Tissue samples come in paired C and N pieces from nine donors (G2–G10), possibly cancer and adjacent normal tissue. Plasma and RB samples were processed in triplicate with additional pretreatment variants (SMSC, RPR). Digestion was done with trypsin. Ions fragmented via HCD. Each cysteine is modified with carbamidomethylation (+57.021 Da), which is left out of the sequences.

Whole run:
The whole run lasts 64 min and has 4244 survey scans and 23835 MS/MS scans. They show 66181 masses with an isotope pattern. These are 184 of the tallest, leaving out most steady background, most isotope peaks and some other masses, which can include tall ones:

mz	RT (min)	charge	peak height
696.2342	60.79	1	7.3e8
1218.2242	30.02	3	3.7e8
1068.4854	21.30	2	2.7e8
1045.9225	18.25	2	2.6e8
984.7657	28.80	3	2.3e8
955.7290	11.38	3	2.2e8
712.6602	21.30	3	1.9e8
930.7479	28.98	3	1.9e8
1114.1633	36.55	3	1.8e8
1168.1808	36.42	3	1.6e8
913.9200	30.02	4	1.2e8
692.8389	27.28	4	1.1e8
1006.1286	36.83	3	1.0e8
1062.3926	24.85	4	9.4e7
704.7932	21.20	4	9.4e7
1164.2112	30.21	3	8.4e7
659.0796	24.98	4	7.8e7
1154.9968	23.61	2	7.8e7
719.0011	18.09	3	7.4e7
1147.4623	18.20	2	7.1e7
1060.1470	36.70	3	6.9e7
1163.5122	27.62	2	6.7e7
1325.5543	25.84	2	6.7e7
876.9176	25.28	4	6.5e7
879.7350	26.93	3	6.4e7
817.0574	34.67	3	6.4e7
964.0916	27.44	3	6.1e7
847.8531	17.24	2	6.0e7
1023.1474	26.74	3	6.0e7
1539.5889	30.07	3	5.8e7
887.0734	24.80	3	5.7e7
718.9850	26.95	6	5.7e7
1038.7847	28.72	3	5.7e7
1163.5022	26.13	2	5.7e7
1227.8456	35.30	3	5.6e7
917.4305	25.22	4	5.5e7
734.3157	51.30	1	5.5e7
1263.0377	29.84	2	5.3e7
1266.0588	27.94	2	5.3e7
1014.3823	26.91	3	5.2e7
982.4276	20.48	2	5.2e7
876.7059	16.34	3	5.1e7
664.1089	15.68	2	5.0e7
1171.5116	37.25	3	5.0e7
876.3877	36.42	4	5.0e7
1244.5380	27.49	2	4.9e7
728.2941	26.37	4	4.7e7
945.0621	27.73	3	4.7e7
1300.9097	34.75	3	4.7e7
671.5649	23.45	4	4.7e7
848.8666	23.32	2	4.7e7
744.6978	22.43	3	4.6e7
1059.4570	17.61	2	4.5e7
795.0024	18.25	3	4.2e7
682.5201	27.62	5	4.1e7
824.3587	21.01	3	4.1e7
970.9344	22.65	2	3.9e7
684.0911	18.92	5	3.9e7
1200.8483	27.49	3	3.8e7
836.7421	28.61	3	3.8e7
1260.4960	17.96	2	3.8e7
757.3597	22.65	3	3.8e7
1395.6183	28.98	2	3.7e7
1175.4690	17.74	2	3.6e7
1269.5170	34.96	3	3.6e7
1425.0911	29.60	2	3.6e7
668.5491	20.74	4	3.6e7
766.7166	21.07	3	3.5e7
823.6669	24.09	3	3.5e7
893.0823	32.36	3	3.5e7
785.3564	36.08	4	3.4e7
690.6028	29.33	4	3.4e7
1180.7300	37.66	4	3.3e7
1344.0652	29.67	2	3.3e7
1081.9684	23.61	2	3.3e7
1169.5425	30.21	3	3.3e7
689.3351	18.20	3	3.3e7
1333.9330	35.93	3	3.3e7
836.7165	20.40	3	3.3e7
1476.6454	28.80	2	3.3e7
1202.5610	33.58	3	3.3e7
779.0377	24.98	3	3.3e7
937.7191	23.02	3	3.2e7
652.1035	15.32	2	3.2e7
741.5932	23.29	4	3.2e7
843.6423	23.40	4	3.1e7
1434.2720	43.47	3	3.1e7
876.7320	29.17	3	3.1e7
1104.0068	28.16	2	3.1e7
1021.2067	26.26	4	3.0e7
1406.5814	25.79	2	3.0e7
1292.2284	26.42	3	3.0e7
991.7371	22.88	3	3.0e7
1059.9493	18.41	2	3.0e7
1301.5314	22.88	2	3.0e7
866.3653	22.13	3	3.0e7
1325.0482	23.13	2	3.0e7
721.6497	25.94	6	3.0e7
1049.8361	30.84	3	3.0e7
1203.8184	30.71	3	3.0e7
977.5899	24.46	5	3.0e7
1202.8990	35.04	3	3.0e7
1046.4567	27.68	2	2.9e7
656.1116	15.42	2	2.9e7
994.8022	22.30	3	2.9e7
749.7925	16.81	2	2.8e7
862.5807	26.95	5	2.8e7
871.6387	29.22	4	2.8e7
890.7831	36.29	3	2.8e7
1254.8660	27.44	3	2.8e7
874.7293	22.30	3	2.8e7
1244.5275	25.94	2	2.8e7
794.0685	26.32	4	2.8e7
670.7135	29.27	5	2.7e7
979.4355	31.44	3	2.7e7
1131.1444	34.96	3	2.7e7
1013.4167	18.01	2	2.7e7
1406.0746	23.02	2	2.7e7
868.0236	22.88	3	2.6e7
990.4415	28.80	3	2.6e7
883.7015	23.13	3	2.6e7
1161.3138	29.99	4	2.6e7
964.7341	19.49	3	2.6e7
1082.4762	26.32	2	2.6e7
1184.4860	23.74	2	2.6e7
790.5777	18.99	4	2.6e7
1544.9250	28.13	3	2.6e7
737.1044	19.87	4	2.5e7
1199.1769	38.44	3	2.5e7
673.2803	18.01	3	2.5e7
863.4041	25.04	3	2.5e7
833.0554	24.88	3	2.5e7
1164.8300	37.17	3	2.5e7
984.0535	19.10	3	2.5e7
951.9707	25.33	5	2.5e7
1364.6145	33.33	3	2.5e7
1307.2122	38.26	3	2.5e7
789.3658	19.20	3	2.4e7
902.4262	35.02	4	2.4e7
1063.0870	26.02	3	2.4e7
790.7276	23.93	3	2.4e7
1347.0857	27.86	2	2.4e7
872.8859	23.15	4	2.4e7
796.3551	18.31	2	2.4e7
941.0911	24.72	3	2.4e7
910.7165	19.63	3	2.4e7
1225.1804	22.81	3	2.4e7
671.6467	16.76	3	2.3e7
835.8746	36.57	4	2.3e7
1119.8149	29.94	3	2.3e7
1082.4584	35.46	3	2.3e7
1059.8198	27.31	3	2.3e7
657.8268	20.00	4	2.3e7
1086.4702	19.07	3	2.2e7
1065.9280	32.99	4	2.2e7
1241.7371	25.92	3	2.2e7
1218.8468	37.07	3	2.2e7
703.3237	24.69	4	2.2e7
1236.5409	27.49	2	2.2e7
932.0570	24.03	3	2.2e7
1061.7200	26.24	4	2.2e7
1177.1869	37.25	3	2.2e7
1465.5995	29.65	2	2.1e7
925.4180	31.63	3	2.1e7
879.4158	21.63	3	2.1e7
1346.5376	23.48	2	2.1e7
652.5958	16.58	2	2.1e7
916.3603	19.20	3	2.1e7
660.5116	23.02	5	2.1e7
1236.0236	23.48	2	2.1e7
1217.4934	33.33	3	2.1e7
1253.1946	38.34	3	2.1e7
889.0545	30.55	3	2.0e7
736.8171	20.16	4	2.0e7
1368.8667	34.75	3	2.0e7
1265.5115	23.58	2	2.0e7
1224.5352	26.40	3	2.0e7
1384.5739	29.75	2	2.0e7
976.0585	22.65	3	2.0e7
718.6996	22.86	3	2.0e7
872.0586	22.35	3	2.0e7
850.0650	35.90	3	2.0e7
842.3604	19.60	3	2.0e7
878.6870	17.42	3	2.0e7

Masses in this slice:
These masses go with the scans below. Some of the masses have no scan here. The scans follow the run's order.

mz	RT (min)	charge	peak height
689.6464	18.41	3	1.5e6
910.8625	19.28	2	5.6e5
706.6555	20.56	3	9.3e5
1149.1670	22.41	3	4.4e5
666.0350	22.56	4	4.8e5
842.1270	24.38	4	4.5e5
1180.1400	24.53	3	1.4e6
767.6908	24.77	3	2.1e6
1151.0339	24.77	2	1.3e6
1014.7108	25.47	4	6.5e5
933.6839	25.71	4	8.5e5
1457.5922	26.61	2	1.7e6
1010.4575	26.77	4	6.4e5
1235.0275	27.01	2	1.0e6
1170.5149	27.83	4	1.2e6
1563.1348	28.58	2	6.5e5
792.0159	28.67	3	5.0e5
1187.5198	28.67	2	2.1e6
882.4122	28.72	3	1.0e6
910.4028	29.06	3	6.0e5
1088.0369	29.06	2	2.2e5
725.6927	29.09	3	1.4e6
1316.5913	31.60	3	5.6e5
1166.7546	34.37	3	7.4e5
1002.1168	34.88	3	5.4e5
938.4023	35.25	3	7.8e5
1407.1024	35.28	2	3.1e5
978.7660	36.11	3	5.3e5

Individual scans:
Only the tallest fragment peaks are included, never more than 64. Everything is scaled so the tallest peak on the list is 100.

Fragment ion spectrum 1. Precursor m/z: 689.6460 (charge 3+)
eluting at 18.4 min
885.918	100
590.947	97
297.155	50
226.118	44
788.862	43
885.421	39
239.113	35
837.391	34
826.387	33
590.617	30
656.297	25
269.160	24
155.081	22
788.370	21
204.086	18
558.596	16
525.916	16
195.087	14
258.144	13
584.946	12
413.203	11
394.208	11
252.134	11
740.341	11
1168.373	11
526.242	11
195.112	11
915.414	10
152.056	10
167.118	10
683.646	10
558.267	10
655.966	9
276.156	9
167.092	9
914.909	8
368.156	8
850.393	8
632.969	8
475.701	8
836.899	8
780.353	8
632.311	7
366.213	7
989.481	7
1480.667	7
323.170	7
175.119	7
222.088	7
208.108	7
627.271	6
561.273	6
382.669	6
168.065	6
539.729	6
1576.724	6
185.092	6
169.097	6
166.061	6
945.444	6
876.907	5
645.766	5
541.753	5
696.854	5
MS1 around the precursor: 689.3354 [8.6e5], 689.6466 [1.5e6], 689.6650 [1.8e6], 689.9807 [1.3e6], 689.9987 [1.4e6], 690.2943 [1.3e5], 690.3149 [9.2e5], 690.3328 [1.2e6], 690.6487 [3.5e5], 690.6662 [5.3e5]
Ion assignments:
  276.156 y(2)
  989.481 y(9)
  850.393 y(16)^2
  914.909 y(17)^2
  655.966 y(18)^3
  239.113 b(2)
  368.156 b(3)
  627.271 b(6)
  382.669 b(7)^2
  475.701 b(9)^2
  539.729 b(10)^2
  258.144 y(2)-H2O
  645.766 b(12)-H2O^2
  683.646 precursor-H2O^3
  915.414 y(17)^2 13C
Peptide candidates:
1) THETSAHEGQTEAPSIDEK - 0.85
2) none of these - 0.15

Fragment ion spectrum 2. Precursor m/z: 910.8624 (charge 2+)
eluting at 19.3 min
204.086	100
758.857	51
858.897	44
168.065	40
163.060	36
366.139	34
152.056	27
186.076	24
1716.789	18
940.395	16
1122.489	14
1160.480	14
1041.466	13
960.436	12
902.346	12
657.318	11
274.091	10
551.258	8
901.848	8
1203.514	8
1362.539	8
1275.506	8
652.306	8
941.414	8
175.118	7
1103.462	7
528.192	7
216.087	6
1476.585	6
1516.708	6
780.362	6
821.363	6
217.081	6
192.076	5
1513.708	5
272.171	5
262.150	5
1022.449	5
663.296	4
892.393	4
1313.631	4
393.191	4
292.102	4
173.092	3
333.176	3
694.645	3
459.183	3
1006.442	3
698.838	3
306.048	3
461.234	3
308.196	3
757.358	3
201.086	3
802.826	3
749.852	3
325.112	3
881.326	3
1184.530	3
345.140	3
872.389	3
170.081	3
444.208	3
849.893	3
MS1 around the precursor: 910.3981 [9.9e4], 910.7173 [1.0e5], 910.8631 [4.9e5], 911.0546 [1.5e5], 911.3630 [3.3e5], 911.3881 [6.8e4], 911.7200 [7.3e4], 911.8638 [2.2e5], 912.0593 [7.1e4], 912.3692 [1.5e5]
Ion assignments:
  175.118 y(1)
  262.150 y(2)
  393.191 y(3)
  551.258 y(5)
  652.306 y(6)
  780.362 y(7)
  940.395 y(8)
  1103.462 y(9)
  1160.480 y(10)
  1275.506 y(11)
  1362.539 y(12)
  1476.585 y(13)
  802.826 y(14)^2
  217.081 b(2)
  345.140 b(3)
  459.183 b(4)
  881.326 b(8)
  901.848 precursor-H2O^2
  902.346 precursor-NH3^2
Peptide candidates:
1) TDQNSDGYCQTGTMSR - 0.99

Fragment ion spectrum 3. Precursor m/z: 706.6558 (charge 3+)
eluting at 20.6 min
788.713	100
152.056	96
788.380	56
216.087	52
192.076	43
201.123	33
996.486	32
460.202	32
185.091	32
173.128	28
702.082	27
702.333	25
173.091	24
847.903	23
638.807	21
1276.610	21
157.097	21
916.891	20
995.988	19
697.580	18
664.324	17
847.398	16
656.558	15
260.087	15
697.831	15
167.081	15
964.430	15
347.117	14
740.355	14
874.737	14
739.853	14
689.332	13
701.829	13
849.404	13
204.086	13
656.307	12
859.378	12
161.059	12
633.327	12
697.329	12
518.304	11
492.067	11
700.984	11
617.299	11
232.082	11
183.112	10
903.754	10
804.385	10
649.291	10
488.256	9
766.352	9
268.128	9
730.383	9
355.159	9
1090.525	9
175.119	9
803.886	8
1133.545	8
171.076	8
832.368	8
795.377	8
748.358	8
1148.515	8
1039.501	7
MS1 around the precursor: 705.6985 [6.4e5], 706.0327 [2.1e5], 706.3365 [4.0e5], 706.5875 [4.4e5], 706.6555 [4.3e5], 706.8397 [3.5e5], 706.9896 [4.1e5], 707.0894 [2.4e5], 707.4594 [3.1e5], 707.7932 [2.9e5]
Ion assignments:
  175.119 y(1)
  488.256 y(4)
  617.299 y(5)
  730.383 y(6)
  766.352 y(13)^2
  859.378 y(15)^2
  916.891 y(16)^2
  649.291 y(17)^3
  173.091 b(2)
  964.430 y(17)-H2O^2
  700.984 precursor-NH3^3
Peptide candidates:
1) TAIDGENTSNM[Oxidation]THLEAQNR - 0.90

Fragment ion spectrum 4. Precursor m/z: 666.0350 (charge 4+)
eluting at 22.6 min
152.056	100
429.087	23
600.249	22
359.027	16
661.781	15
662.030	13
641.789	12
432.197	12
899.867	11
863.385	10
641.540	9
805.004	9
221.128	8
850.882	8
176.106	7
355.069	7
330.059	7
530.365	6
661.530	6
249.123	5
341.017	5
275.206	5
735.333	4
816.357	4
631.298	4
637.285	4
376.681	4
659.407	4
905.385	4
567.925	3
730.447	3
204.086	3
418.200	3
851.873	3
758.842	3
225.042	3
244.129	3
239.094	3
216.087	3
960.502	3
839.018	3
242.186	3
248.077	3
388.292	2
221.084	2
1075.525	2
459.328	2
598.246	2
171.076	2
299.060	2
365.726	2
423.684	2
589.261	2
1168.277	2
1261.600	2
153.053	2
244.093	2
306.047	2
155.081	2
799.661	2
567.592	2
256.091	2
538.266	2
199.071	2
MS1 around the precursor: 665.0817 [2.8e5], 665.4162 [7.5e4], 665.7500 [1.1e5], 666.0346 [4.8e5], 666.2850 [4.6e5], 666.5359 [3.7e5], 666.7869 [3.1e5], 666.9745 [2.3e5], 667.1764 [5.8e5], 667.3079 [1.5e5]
Ion assignments:
  275.206 y(2)
  388.292 y(3)
  459.328 y(4)
  530.365 y(5)
  659.407 y(6)
  730.447 y(7)
  365.726 y(7)^2
  960.502 y(9)
  1075.525 y(10)
  538.266 y(10)^2
  1261.600 y(12)
  631.298 y(12)^2
  899.867 y(17)^2
  600.249 y(17)^3
  805.004 y(22)^3
  249.123 b(2)
  735.333 b(6)
  863.385 b(7)
  432.197 b(7)^2
  839.018 b(23)^3
  758.842 y(15)-H3PO4^2
  850.882 y(17)-H3PO4^2
  589.261 b(5)-H2O
  423.684 b(7)-NH3^2
  221.128 a(2)
  641.540 precursor-H3PO4^4
  661.530 precursor-H2O^4
  661.781 precursor-NH3^4
  641.789 precursor-H3PO4^4 13C
  662.030 precursor-NH3^4 13C
Peptide candidates:
1) FTDKDQQPSGS[Phospho]EGEDDDAEAALKK - 0.85
2) FTDKDQQPS[Phospho]GSEGEDDDAEAALKK - 0.10
Positional isomers that this scan does not fully resolve.

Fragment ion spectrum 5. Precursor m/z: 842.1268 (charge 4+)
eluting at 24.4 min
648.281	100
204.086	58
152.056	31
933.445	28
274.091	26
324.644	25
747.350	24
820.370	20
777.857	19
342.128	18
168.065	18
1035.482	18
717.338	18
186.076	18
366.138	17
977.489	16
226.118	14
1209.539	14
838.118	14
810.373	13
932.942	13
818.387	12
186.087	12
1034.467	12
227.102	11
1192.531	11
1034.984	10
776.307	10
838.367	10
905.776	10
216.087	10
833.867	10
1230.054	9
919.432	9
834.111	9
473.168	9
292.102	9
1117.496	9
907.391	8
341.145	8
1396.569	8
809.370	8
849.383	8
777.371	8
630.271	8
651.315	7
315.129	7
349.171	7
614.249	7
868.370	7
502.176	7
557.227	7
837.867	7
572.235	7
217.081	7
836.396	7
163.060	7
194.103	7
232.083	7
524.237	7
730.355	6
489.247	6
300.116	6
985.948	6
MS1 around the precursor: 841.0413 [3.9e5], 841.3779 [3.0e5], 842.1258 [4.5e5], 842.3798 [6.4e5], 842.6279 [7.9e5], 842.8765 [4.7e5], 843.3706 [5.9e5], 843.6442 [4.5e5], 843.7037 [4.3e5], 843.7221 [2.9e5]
Ion assignments:
  717.338 y(6)
  1209.539 y(10)
  1117.496 y(19)^2
  1230.054 y(21)^2
  849.383 y(22)^3
  809.370 y(28)^4
  473.168 b(4)
  572.235 b(5)
  907.391 b(8)
  836.396 y(7)-H2O
  837.867 precursor-NH3^4
  838.118 precursor-NH3^4 13C
  838.367 precursor-NH3^4 13C2
Peptide candidates:
1) MPEDVTFSPQDETQTANHKPEEHPEENTK - 0.90
Likely interfering peptide: NAEQNGPVDGQGDNPGPQAAEQGTDTAVPSDSDK [z=4] - b(2) 186.087, b(3) 315.129, y(3) 349.171, b(5) 557.227, b(6) 614.249, y(6) 648.281, y(7) 747.350, b(8) 810.373, y(8) 818.387, y(9) 919.432, y(10) 1034.467, y(12) 1192.531, b(14) 1396.569

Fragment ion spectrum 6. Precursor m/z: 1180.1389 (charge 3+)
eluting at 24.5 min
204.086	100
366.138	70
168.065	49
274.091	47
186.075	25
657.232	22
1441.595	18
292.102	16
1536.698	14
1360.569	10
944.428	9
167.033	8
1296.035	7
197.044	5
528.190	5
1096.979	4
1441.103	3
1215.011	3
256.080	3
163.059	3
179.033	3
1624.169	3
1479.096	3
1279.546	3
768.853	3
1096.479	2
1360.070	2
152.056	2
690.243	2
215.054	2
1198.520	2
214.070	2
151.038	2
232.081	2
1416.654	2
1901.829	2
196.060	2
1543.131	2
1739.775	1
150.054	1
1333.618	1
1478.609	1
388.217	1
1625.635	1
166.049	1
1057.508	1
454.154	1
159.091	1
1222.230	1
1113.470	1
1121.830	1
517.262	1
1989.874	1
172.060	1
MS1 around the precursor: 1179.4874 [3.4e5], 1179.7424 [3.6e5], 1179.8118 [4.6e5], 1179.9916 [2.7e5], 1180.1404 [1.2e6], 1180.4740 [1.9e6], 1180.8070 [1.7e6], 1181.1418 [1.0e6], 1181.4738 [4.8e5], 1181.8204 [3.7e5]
Ion assignments:
  388.217 y(4)
  517.262 y(5)
  944.428 y(9)
  1057.508 y(10)
  1416.654 y(13)
  168.065 oxonium HexNAc-2H2O
  186.075 oxonium HexNAc-H2O
  204.086 oxonium HexNAc
  274.091 oxonium NeuAc-H2O
  292.102 oxonium NeuAc
  366.138 oxonium HexHexNAc
  528.190 oxonium Hex2HexNAc
  657.232 oxonium HexHexNAcNeuAc
  1096.479 Y1^2
  1360.070 Y4^2
  1441.103 Y5^2
  159.091 immonium W
  1096.979 Y1^2 13C
  1360.569 Y4^2 13C
  1441.595 Y5^2 13C
Peptide candidates:
1) WN[Glycan:HexNAc3Hex4NeuAc1]NTGCQALPSQDEGPSK via the M+1 peak - 0.90

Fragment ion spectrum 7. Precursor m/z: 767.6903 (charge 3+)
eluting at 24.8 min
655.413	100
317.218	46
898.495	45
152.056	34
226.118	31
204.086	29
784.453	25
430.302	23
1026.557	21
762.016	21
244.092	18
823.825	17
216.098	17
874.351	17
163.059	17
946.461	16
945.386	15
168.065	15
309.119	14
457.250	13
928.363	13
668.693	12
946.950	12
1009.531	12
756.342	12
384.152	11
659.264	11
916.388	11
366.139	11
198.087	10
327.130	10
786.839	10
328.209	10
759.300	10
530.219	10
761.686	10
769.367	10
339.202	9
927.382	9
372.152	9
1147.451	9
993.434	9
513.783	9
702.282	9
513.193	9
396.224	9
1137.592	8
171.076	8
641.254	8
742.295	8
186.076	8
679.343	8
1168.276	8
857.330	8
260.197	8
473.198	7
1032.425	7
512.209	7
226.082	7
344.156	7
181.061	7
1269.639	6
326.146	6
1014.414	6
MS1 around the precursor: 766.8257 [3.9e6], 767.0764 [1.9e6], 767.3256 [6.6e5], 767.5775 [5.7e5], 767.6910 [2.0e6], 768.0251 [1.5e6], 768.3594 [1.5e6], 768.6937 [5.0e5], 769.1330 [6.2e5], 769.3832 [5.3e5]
Ion assignments:
  260.197 y(2)
  317.218 y(3)
  430.302 y(4)
  655.413 y(6)
  328.209 y(6)^2
  784.453 y(7)
  898.495 y(8)
  1026.557 y(9)
  513.783 y(9)^2
  1269.639 y(11)
  216.098 b(2)
  344.156 b(3)
  530.219 b(5)
  659.264 b(6)
  874.351 b(8)
  945.386 b(9)
  1032.425 b(10)
  1147.451 b(11)
  1009.531 y(9)-NH3
  1137.592 y(10)-NH3
  198.087 b(2)-H2O
  326.146 b(3)-H2O
  327.130 b(3)-NH3
  384.152 b(4)-NH3
  512.209 b(5)-H2O
  513.193 b(5)-NH3
  641.254 b(6)-H2O
  742.295 b(7)-H2O
  857.330 b(8)-NH3
  927.382 b(9)-H2O
  928.363 b(9)-NH3
  1014.414 b(10)-H2O
  761.686 precursor-H2O^3
  762.016 precursor-NH3^3
  226.118 int. PQ
  244.092 int. DQ
  339.202 int. PQL
  372.152 int. DQQ
  396.224 int. PQLG
Peptide candidates:
1) QSQGEETNASDQQNEPQLGLK - 0.99

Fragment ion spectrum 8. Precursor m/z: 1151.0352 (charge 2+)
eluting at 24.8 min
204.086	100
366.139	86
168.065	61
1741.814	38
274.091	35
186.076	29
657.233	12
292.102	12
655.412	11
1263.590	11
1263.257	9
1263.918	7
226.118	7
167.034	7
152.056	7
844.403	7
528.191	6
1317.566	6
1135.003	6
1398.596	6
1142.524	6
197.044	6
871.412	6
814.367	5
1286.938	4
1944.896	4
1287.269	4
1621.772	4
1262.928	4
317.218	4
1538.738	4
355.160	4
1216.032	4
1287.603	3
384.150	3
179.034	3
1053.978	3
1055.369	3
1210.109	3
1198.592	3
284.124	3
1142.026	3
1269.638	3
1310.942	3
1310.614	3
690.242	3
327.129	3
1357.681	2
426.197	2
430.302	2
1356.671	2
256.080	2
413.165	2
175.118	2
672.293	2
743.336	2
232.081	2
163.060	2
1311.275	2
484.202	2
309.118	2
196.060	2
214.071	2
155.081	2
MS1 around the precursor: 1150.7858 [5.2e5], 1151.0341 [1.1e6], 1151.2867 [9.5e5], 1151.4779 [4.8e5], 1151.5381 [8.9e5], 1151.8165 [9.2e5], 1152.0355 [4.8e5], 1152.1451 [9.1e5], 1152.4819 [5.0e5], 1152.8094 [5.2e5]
Same neutral mass as scan 7, in a different charge state and at about the same time. The peaks in common include scan 7's y(3), y(4), y(6) and y(11).
Ion assignments:
  317.218 y(3)
  430.302 y(4)
  655.412 y(6)
  1269.638 y(11)
  1356.671 y(12)
  327.129 b(3)-NH3
  384.150 b(4)-NH3
  1142.026 precursor-H2O^2
  1142.524 precursor-NH3^2
  1357.681 y(12) 13C
Peptide candidates:
1) QSQGEETNASDQQNEPQLGLK - 0.75
2) none of these - 0.25

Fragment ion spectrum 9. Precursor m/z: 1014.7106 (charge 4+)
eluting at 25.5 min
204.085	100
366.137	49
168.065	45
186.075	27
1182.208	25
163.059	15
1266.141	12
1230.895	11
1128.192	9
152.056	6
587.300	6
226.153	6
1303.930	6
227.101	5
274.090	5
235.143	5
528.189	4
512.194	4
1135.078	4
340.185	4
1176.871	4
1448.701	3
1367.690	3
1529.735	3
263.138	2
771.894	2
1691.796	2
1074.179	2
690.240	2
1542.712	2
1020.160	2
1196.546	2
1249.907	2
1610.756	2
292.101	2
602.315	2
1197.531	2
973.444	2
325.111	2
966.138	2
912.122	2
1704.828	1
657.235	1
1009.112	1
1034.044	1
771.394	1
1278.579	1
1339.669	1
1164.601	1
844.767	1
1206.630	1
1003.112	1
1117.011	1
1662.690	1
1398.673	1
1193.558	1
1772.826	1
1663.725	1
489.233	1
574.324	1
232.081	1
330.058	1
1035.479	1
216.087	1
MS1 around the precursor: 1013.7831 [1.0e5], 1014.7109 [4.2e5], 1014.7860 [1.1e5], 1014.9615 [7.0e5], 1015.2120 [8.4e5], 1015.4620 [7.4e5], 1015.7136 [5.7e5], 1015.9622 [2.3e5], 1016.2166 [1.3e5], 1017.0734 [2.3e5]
Ion assignments:
  587.300 y(5)
  263.138 b(2)
  489.233 b(4)
  602.315 b(5)
  1034.044 b(19)^2
  235.143 a(2)
  574.324 a(5)
  168.065 oxonium HexNAc-2H2O
  186.075 oxonium HexNAc-H2O
  204.085 oxonium HexNAc
  366.137 oxonium HexHexNAc
  512.194 oxonium HexHexNAcFuc
  528.189 oxonium Hex2HexNAc
  912.122 Y2^3
  966.138 Y3^3
  1020.160 Y4^3
  1074.179 Y5^3
  1164.601 Y0^2
  1266.141 Y1^2
  1367.690 Y2^2
  1448.701 Y3^2
  1529.735 Y4^2
  1610.756 Y5^2
  226.153 int. PK
  227.101 int. PE
  340.185 int. PEL
Peptide candidates:
1) VYPELPKPSISSNNSKPVEDK with an N-glycan of about 1728 Da, composition not settled - 0.90

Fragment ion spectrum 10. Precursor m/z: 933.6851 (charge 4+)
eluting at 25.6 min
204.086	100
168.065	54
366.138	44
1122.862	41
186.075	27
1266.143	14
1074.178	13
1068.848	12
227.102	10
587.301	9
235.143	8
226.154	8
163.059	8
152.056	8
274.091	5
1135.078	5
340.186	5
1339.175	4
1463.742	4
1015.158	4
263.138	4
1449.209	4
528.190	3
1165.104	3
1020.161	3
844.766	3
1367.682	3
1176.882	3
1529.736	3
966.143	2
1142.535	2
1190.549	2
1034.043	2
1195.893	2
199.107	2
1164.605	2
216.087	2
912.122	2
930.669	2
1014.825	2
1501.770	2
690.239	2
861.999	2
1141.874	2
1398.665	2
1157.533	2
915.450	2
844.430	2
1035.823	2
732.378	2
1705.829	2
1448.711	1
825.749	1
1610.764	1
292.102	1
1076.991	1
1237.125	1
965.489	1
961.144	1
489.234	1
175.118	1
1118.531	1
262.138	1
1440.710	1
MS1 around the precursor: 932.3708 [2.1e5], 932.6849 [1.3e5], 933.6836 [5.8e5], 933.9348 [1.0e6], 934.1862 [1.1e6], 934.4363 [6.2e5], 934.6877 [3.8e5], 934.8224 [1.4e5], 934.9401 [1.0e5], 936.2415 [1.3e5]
Ion assignments:
  262.138 y(2)
  587.301 y(5)
  1501.770 y(14)
  263.138 b(2)
  489.234 b(4)
  1034.043 b(19)^2
  235.143 a(2)
  168.065 oxonium HexNAc-2H2O
  186.075 oxonium HexNAc-H2O
  204.086 oxonium HexNAc
  366.138 oxonium HexHexNAc
  528.190 oxonium Hex2HexNAc
  844.430 Y1^3
  912.122 Y2^3
  966.143 Y3^3
  1020.161 Y4^3
  1074.178 Y5^3
  1164.605 Y0^2
  1266.143 Y1^2
  1339.175 Y1+Fuc^2
  1367.682 Y2^2
  1440.710 Y2+Fuc^2
  1448.711 Y3^2
  1529.736 Y4^2
  1610.764 Y5^2
  199.107 int. PE-CO
  226.154 int. PK
  227.102 int. PE
  340.186 int. PEL
  844.766 Y1^3 13C
  1165.104 Y0^2 13C
  1449.209 Y3^2 13C
Peptide candidates:
1) VYPELPKPSISSNNSKPVEDK with an N-glycan of about 1404 Da, composition not settled - 0.90

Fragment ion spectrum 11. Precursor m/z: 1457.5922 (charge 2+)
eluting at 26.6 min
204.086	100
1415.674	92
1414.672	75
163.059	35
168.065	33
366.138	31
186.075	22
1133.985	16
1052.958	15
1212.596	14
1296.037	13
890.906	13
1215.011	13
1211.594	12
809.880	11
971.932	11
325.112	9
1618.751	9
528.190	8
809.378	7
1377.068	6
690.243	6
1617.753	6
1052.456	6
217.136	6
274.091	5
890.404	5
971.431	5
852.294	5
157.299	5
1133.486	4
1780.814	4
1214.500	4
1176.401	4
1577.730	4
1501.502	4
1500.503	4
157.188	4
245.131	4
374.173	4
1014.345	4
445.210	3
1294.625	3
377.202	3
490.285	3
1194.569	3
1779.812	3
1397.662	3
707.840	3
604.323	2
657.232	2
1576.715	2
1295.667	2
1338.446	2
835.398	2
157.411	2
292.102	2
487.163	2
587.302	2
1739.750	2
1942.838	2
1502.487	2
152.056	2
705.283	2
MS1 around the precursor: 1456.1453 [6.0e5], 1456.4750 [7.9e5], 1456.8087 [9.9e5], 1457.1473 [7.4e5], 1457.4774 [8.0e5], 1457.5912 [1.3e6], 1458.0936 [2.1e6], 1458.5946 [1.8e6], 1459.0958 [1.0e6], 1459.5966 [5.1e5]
Ion assignments:
  377.202 y(3)
  490.285 y(4)
  604.323 y(5)
  245.131 b(2)
  374.173 b(3)
  445.210 b(4)
  835.398 b(7)
  587.302 y(5)-NH3
  705.283 b(6)-NH3
  217.136 a(2)
  168.065 oxonium HexNAc-2H2O
  186.075 oxonium HexNAc-H2O
  204.086 oxonium HexNAc
  366.138 oxonium HexHexNAc
  528.190 oxonium Hex2HexNAc
  707.840 Y1^2
  809.378 Y2^2
  890.404 Y3^2
  971.431 Y4^2
  1052.456 Y5^2
  1211.594 Y0
  1414.672 Y1
  1617.753 Y2
  1779.812 Y3
  809.880 Y2^2 13C
  971.932 Y4^2 13C
  1212.596 Y0 13C
  1415.674 Y1 13C
  1618.751 Y2 13C
  1780.814 Y3 13C
Peptide candidates:
1) MLEAYNLTEK plus an N-glycan near 1703 Da; its composition is open - 0.90

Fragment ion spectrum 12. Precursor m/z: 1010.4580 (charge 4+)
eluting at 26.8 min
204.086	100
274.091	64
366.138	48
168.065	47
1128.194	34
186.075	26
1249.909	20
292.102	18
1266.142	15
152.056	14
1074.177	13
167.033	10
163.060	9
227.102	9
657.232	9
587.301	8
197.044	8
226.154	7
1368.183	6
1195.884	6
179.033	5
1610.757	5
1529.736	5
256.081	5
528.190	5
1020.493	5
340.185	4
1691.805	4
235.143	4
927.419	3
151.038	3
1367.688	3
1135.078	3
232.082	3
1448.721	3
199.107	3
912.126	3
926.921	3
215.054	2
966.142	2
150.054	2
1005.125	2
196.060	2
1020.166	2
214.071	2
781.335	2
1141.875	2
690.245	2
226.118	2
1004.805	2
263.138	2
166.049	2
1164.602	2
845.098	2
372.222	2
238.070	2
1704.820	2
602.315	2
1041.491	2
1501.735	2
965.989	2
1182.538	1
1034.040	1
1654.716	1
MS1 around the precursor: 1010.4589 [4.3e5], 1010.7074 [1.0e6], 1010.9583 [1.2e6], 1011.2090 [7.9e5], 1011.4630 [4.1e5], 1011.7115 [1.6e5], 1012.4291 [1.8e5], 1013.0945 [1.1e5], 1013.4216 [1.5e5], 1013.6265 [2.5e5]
Ion assignments:
  587.301 y(5)
  1501.735 y(14)
  263.138 b(2)
  602.315 b(5)
  1034.040 b(19)^2
  235.143 a(2)
  168.065 oxonium HexNAc-2H2O
  186.075 oxonium HexNAc-H2O
  204.086 oxonium HexNAc
  274.091 oxonium NeuAc-H2O
  292.102 oxonium NeuAc
  366.138 oxonium HexHexNAc
  528.190 oxonium Hex2HexNAc
  657.232 oxonium HexHexNAcNeuAc
  912.126 Y2^3
  966.142 Y3^3
  1020.166 Y4^3
  1074.177 Y5^3
  1164.602 Y0^2
  1266.142 Y1^2
  1367.688 Y2^2
  1448.721 Y3^2
  1529.736 Y4^2
  1610.757 Y5^2
  199.107 int. PE-CO
  226.154 int. PK
  227.102 int. PE
  340.185 int. PEL
  1020.493 Y4^3 13C
  1368.183 Y2^2 13C
Peptide candidates:
1) VYPELPKPSISSN[Glycan:HexNAc3Hex5NeuAc1]NSKPVEDK - 0.90

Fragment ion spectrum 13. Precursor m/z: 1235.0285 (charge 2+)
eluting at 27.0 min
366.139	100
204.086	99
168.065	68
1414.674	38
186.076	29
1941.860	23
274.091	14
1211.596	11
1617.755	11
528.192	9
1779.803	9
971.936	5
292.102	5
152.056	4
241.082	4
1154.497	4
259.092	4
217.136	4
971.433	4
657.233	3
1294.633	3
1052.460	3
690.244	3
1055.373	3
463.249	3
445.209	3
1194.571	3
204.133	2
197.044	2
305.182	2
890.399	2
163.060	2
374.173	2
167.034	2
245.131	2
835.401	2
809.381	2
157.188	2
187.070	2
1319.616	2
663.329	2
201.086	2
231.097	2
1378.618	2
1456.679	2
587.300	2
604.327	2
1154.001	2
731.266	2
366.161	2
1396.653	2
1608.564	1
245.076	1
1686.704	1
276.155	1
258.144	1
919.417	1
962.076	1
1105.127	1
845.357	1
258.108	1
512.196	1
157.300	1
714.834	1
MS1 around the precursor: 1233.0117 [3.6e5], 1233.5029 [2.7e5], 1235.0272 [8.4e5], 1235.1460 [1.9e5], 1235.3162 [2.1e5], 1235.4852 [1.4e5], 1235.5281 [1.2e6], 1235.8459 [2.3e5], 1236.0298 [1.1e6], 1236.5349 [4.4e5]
Ion assignments:
  276.155 y(2)
  604.327 y(5)
  245.131 b(2)
  374.173 b(3)
  445.209 b(4)
  835.401 b(7)
  258.144 y(2)-H2O
  587.300 y(5)-NH3
  919.417 b(8)-NH3
  217.136 a(2)
  168.065 oxonium HexNAc-2H2O
  186.076 oxonium HexNAc-H2O
  204.086 oxonium HexNAc
  366.139 oxonium HexHexNAc
  528.192 oxonium Hex2HexNAc
  809.381 Y2^2
  890.399 Y3^2
  971.433 Y4^2
  1052.460 Y5^2
  1211.596 Y0
  1414.674 Y1
  1617.755 Y2
  1779.803 Y3
  1941.860 Y4
  201.086 int. EA
  231.097 int. TE
  971.936 Y4^2 13C
Peptide candidates:
1) MLEAYNLTEK carrying about 1257 Da of N-glycan of unsettled composition - 0.90

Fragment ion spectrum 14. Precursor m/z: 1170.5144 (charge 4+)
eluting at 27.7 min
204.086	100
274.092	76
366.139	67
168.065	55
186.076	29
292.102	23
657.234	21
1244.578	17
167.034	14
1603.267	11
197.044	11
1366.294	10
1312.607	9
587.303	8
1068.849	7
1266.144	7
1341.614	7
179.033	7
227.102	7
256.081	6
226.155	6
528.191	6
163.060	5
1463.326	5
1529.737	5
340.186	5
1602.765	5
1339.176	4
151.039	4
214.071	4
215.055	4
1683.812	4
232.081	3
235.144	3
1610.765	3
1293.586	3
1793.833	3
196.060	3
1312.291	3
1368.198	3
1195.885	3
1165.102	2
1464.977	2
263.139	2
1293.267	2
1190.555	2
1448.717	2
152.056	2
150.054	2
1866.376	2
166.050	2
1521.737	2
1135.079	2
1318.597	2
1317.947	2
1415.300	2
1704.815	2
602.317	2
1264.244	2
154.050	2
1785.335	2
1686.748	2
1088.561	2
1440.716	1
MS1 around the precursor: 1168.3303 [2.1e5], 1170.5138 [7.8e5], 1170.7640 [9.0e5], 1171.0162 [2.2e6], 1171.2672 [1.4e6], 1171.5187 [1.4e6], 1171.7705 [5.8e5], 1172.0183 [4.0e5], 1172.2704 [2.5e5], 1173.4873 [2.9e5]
Ion assignments: no ion series assigned
Peptide candidates: unknown

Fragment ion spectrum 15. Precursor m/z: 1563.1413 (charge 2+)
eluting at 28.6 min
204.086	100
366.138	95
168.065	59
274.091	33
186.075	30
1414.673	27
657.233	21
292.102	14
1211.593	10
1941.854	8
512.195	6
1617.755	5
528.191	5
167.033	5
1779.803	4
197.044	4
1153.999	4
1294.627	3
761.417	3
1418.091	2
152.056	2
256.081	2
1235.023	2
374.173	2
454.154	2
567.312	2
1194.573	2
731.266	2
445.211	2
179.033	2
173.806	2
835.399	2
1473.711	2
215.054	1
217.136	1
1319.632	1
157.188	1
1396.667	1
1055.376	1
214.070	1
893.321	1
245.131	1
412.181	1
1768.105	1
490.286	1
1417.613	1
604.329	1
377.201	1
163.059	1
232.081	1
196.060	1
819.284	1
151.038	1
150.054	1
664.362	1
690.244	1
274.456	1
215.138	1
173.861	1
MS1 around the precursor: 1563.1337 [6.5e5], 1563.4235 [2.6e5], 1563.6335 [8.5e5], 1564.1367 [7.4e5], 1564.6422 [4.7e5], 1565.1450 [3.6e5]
Ion assignments:
  377.201 y(3)
  490.286 y(4)
  604.329 y(5)
  245.131 b(2)
  374.173 b(3)
  445.211 b(4)
  835.399 b(7)
  217.136 a(2)
  168.065 oxonium HexNAc-2H2O
  186.075 oxonium HexNAc-H2O
  204.086 oxonium HexNAc
  274.091 oxonium NeuAc-H2O
  292.102 oxonium NeuAc
  366.138 oxonium HexHexNAc
  528.191 oxonium Hex2HexNAc
  657.233 oxonium HexHexNAcNeuAc
  1211.593 Y0
  1414.673 Y1
  1617.755 Y2
  1779.803 Y3
  1941.854 Y4
  215.138 int. LT
Peptide candidates:
1) MLEAYNLTEK carrying about 1914 Da of N-glycan of unsettled composition - 0.90

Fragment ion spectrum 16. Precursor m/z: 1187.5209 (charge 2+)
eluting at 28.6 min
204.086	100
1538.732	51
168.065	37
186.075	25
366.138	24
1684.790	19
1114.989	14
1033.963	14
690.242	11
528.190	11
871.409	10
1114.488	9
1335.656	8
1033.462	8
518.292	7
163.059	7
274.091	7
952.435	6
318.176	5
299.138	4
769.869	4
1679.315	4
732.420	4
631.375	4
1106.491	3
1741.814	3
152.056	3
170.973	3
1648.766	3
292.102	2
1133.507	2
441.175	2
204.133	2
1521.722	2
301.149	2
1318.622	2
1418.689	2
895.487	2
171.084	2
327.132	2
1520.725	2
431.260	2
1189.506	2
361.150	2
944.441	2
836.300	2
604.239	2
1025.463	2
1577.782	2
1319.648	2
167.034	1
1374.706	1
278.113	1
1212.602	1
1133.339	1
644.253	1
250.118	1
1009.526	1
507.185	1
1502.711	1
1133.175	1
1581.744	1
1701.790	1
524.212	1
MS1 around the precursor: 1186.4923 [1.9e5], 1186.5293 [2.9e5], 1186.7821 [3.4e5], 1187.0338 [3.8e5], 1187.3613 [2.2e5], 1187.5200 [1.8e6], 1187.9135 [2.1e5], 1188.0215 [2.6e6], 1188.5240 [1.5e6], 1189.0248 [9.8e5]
Ion assignments:
  204.133 y(2)
  318.176 y(3)
  431.260 y(4)
  518.292 y(5)
  631.375 y(6)
  732.420 y(7)
  895.487 y(8)
  1009.526 y(9)
  327.132 b(2)
  441.175 b(3)
  604.239 b(4)
  301.149 y(3)-NH3
  299.138 a(2)
  168.065 oxonium HexNAc-2H2O
  186.075 oxonium HexNAc-H2O
  204.086 oxonium HexNAc
  366.138 oxonium HexHexNAc
  528.190 oxonium Hex2HexNAc
  769.869 Y1^2
  871.409 Y2^2
  944.441 Y2+Fuc^2
  952.435 Y3^2
  1033.462 Y4^2
  1114.488 Y5^2
  1335.656 Y0
  1538.732 Y1
  1684.790 Y1+Fuc
  1741.814 Y2
  250.118 int. YN-CO
  278.113 int. YN
  1033.963 Y4^2 13C
  1114.989 Y5^2 13C
Peptide candidates:
1) YYNYTLSINGK with an N-glycan of about 1038 Da, composition not settled - 0.90

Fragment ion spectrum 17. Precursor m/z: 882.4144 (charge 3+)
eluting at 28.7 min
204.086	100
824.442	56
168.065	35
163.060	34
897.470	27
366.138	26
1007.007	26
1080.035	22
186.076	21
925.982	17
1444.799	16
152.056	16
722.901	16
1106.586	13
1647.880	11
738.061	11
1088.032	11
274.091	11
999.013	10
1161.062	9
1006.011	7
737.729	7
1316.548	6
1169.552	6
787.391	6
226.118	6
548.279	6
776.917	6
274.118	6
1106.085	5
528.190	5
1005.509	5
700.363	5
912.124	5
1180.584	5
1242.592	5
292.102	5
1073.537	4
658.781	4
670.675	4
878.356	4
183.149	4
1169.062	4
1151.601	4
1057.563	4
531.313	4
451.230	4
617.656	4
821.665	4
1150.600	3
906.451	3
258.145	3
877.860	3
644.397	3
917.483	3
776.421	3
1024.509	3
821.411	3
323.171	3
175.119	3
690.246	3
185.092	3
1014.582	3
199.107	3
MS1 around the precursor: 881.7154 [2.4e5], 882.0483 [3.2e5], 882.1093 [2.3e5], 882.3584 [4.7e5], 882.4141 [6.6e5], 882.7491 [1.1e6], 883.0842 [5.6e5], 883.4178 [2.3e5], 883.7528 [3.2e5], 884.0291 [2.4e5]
Ion assignments:
  531.313 y(5)
  644.397 y(6)
  1014.582 y(9)
  258.145 y(2)-H2O
  897.470 b(8)-NH3
  168.065 oxonium HexNAc-2H2O
  186.076 oxonium HexNAc-H2O
  204.086 oxonium HexNAc
  366.138 oxonium HexHexNAc
  528.190 oxonium Hex2HexNAc
  617.656 Y2^3
  722.901 Y0^2
  824.442 Y1^2
  925.982 Y2^2
  999.013 Y2+Fuc^2
  1007.007 Y3^2
  1088.032 Y4^2
  1169.062 Y5^2
  1444.799 Y0
  1647.880 Y1
Peptide candidates:
1) NSTKQEILAALEK plus an N-glycan near 1200 Da; its composition is open - 0.90

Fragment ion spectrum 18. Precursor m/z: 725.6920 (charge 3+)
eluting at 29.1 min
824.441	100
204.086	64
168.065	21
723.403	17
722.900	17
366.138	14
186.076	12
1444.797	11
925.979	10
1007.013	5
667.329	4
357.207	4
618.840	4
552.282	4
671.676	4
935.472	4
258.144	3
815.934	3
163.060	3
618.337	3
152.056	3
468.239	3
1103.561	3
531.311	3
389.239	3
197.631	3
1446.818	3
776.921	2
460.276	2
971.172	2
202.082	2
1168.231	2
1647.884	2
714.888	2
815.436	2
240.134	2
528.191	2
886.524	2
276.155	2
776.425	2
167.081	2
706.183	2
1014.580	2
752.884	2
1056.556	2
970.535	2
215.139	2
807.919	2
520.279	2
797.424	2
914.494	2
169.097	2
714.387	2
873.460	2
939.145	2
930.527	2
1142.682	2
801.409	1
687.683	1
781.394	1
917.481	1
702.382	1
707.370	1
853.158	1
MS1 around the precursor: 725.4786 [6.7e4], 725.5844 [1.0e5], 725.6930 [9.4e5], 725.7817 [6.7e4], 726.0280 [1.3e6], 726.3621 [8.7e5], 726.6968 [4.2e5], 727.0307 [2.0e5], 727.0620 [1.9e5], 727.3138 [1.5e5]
Ion assignments:
  276.155 y(2)
  389.239 y(3)
  460.276 y(4)
  531.311 y(5)
  886.524 y(8)
  1014.580 y(9)
  1142.682 y(10)
  202.082 b(2)
  801.409 b(7)
  914.494 b(8)
  258.144 y(2)-H2O
  520.279 b(10)-NH3^2
  168.065 oxonium HexNAc-2H2O
  186.076 oxonium HexNAc-H2O
  204.086 oxonium HexNAc
  366.138 oxonium HexHexNAc
  528.191 oxonium Hex2HexNAc
  671.676 Y3^3
  722.900 Y0^2
  824.441 Y1^2
  925.979 Y2^2
  1007.013 Y3^2
  1444.797 Y0
  1647.884 Y1
  723.403 Y0^2 13C
Peptide candidates:
1) N[Glycan:HexNAc2Hex2]STKQEILAALEK - 0.90

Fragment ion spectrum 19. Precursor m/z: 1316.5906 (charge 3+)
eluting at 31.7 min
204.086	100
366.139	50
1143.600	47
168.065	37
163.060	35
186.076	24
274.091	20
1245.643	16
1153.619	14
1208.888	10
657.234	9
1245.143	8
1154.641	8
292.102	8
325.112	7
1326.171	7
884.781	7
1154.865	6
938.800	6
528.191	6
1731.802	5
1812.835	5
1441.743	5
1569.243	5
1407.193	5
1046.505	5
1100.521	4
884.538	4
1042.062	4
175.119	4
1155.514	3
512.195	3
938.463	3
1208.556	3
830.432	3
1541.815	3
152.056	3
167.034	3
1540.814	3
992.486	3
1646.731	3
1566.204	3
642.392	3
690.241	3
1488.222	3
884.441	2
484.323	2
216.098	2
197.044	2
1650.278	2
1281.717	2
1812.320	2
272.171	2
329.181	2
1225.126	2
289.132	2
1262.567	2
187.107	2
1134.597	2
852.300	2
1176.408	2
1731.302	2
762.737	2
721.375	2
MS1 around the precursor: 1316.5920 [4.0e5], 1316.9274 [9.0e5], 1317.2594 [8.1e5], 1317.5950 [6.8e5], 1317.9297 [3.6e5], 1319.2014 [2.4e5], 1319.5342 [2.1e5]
Ion assignments:
  175.119 y(1)
  484.323 y(4)
  1153.619 y(11)
  1281.717 y(12)
  1540.814 y(14)
  216.098 b(2)
  329.181 b(3)
  1441.743 b(13)
  721.375 b(13)^2
  168.065 oxonium HexNAc-2H2O
  186.076 oxonium HexNAc-H2O
  204.086 oxonium HexNAc
  366.139 oxonium HexHexNAc
  528.191 oxonium Hex2HexNAc
  762.737 Y1^3
  830.432 Y2^3
  884.441 Y3^3
  938.463 Y4^3
  992.486 Y5^3
  1042.062 Y0^2
  1143.600 Y1^2
  1245.143 Y2^2
  1326.171 Y3^2
  1407.193 Y4^2
  1488.222 Y5^2
  289.132 int. CK
  884.781 Y3^3 13C
  938.800 Y4^3 13C
  1245.643 Y2^2 13C
  1541.815 y(14) 13C
Peptide candidates:
1) TNITLVCKPGDLESAPVLR with an N-glycan of about 1865 Da, composition not settled - 0.90

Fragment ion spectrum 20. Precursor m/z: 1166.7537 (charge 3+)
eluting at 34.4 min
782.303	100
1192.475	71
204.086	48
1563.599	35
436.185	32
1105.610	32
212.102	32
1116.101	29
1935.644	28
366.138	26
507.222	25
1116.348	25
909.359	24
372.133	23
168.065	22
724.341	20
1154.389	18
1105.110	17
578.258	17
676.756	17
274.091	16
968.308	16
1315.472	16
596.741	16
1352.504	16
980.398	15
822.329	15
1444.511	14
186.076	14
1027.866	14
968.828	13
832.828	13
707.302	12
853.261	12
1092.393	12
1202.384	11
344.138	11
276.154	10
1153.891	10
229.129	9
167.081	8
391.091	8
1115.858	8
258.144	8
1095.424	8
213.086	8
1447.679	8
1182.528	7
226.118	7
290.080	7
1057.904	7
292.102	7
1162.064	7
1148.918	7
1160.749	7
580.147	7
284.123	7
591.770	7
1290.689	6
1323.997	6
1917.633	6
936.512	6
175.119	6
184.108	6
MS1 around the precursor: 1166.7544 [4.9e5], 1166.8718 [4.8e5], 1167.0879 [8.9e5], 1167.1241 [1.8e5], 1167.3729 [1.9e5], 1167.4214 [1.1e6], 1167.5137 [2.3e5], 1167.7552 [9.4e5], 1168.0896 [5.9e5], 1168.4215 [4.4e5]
Ion assignments:
  276.154 y(2)
  436.185 y(3)
  507.222 y(4)
  578.258 y(5)
  707.302 y(6)
  822.329 y(7)
  909.359 y(8)
  980.398 y(9)
  1095.424 y(10)
  1192.475 y(11)
  596.741 y(11)^2
  1352.504 y(12)
  676.756 y(12)^2
  1563.599 y(14)
  782.303 y(14)^2
  832.828 y(15)^2
  1027.866 y(18)^2
  1092.393 y(19)^2
  580.147 b(5)
  853.261 b(7)
  1202.384 b(10)
  1315.472 b(11)
  1444.511 b(12)
  1935.644 b(16)
  258.144 y(2)-H2O
  1917.633 b(16)-H2O
  1160.749 precursor-H2O^3
  184.108 int. PN-CO
  212.102 int. PN
  213.086 int. PD
  284.123 int. PDA
  290.080 int. EC
  372.133 int. PNC
  391.091 int. CDD
Peptide candidates:
1) CSN[Deamidated]GCCIDSFLECDDTPNCPDASDEAACEK - 0.95

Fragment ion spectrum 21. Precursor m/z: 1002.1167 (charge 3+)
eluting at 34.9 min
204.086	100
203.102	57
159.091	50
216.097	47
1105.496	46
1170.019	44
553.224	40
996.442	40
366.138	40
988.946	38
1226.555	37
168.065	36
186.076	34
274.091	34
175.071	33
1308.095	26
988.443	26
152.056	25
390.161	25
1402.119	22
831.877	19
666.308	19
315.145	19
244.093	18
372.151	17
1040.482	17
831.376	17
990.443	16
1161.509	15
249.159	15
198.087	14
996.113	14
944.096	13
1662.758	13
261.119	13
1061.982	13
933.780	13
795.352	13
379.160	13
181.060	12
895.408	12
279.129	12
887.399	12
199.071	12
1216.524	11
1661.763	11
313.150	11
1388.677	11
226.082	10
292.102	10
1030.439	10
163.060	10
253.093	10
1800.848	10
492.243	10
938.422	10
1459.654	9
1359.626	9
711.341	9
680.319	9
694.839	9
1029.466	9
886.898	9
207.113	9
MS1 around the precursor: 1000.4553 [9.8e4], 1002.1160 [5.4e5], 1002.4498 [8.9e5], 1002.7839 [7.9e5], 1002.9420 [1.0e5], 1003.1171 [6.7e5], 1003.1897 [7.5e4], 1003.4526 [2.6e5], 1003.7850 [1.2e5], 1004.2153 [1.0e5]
Ion assignments:
  203.102 y(2)
  711.341 y(6)
  1359.626 y(12)
  680.319 y(12)^2
  1661.763 y(15)
  831.376 y(15)^2
  895.408 y(16)^2
  988.443 y(17)^2
  1061.982 y(18)^2
  1105.496 y(19)^2
  1170.019 y(20)^2
  1226.555 y(21)^2
  1308.095 y(22)^2
  944.096 y(24)^3
  175.071 b(2)
  390.161 b(4)
  553.224 b(5)
  666.308 b(6)
  795.352 b(7)
  313.150 y(3)-H2O
  279.129 y(5)-NH3^2
  886.898 y(16)-NH3^2
  1161.509 y(20)-NH3^2
  244.093 b(3)-H2O
  372.151 b(4)-H2O
  996.113 precursor-H2O^3
  996.442 precursor-NH3^3
  198.087 int. SQ-H2O
  216.097 int. SQ
  253.093 int. HD
  315.145 int. WQ
  379.160 int. SQY
  492.243 int. SQYI
  159.091 immonium W
  831.877 y(15)^2 13C
  887.399 y(16)-NH3^2 13C
  988.946 y(17)^2 13C
  1662.758 y(15) 13C
Peptide candidates:
1) SSSQYIESFWQSSQSQNFTAHDKQPS - 0.90

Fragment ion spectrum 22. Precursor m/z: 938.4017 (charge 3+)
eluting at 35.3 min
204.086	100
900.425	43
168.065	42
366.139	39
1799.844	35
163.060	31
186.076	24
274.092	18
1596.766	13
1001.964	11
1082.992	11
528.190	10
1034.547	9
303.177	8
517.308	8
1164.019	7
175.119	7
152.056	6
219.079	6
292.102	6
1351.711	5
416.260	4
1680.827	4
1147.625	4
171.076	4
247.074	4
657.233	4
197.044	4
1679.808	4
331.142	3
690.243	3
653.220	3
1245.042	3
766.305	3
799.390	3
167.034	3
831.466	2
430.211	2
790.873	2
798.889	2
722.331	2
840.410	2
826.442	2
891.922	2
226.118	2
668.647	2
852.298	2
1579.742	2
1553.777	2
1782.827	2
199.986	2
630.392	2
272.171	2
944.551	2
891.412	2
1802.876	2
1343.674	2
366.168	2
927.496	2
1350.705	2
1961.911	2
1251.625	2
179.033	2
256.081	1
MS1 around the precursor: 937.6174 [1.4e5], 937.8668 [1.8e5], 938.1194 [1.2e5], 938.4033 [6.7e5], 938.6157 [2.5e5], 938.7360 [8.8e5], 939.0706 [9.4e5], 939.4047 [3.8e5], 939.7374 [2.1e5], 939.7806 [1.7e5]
Ion assignments:
  175.119 y(1)
  303.177 y(2)
  416.260 y(3)
  517.308 y(4)
  630.392 y(5)
  831.466 y(7)
  944.551 y(8)
  1350.705 y(12)
  247.074 b(2)
  653.220 b(6)
  766.305 b(7)
  219.079 a(2)
  168.065 oxonium HexNAc-2H2O
  186.076 oxonium HexNAc-H2O
  204.086 oxonium HexNAc
  366.139 oxonium HexHexNAc
  528.190 oxonium Hex2HexNAc
  722.331 Y3^3
  798.889 Y0^2
  900.425 Y1^2
  1001.964 Y2^2
  1082.992 Y3^2
  1164.019 Y4^2
  1245.042 Y5^2
  1596.766 Y0
  1799.844 Y1
  799.390 Y0^2 13C
Peptide candidates:
1) DMSDGFISNLTIQR, glycosylated (about 1216 Da of glycan, composition uncertain) - 0.90

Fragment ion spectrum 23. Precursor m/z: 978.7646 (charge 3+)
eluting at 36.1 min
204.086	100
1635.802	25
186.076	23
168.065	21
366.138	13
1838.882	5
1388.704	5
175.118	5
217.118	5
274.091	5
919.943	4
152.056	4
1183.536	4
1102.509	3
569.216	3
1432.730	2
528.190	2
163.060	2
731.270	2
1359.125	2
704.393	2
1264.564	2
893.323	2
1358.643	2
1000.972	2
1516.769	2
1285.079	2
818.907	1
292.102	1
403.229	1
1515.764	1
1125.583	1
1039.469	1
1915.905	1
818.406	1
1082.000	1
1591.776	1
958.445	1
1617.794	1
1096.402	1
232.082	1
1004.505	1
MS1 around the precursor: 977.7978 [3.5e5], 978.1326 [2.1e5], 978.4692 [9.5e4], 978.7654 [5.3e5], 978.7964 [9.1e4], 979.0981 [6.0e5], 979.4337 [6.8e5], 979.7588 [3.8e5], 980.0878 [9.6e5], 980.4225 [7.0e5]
Ion assignments:
  175.118 y(1)
  403.229 y(3)
  704.393 y(6)
  1125.583 b(11)-H2O
  168.065 oxonium HexNAc-2H2O
  186.076 oxonium HexNAc-H2O
  204.086 oxonium HexNAc
  366.138 oxonium HexHexNAc
  528.190 oxonium Hex2HexNAc
  818.406 Y1^2
  919.943 Y2^2
  1000.972 Y3^2
  1082.000 Y4^2
  1432.730 Y0
  1635.802 Y1
  1838.882 Y2
  818.907 Y1^2 13C
Peptide candidates:
1) DTGELNVTSILDR carrying about 1502 Da of N-glycan of unsettled composition - 0.90

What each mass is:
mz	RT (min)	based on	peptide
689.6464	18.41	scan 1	THETSAHEGQTEAPSIDEK
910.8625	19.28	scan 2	TDQNSDGYCQTGTMSR
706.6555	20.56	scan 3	TAIDGENTSNM[Oxidation]THLEAQNR
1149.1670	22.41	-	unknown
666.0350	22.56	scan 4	FTDKDQQPSGS[Phospho]EGEDDDAEAALKK (site uncertain)
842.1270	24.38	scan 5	MPEDVTFSPQDETQTANHKPEEHPEENTK
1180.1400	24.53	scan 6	WN[Glycan:HexNAc3Hex4NeuAc1]NTGCQALPSQDEGPSK via the M+1 peak
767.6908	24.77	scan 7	QSQGEETNASDQQNEPQLGLK
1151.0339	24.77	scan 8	QSQGEETNASDQQNEPQLGLK (uncertain)
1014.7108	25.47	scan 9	VYPELPKPSISSNNSKPVEDK plus an N-glycan near 1728 Da; its composition is open
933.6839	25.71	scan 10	VYPELPKPSISSNNSKPVEDK, glycosylated (about 1404 Da of glycan, composition uncertain)
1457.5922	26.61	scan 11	MLEAYNLTEK carrying about 1703 Da of N-glycan of unsettled composition
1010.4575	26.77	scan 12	VYPELPKPSISSN[Glycan:HexNAc3Hex5NeuAc1]NSKPVEDK
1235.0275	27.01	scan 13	MLEAYNLTEK plus an N-glycan near 1257 Da; its composition is open
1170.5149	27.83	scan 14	unknown
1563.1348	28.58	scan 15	MLEAYNLTEK with an N-glycan of about 1914 Da, composition not settled
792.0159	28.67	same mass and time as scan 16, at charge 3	YYNYTLSINGK with an N-glycan of about 1038 Da, composition not settled
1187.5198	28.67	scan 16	YYNYTLSINGK carrying about 1038 Da of N-glycan of unsettled composition
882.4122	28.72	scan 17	NSTKQEILAALEK, glycosylated (about 1200 Da of glycan, composition uncertain)
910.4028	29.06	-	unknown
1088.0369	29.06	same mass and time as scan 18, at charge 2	N[Glycan:HexNAc2Hex2]STKQEILAALEK
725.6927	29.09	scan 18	N[Glycan:HexNAc2Hex2]STKQEILAALEK
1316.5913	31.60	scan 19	TNITLVCKPGDLESAPVLR carrying about 1865 Da of N-glycan of unsettled composition
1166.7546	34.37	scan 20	CSN[Deamidated]GCCIDSFLECDDTPNCPDASDEAACEK
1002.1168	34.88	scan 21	SSSQYIESFWQSSQSQNFTAHDKQPS
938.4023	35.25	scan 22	DMSDGFISNLTIQR with an N-glycan of about 1216 Da, composition not settled
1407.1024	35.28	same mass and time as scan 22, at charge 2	DMSDGFISNLTIQR carrying about 1216 Da of N-glycan of unsettled composition
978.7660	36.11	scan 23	DTGELNVTSILDR with an N-glycan of about 1502 Da, composition not settled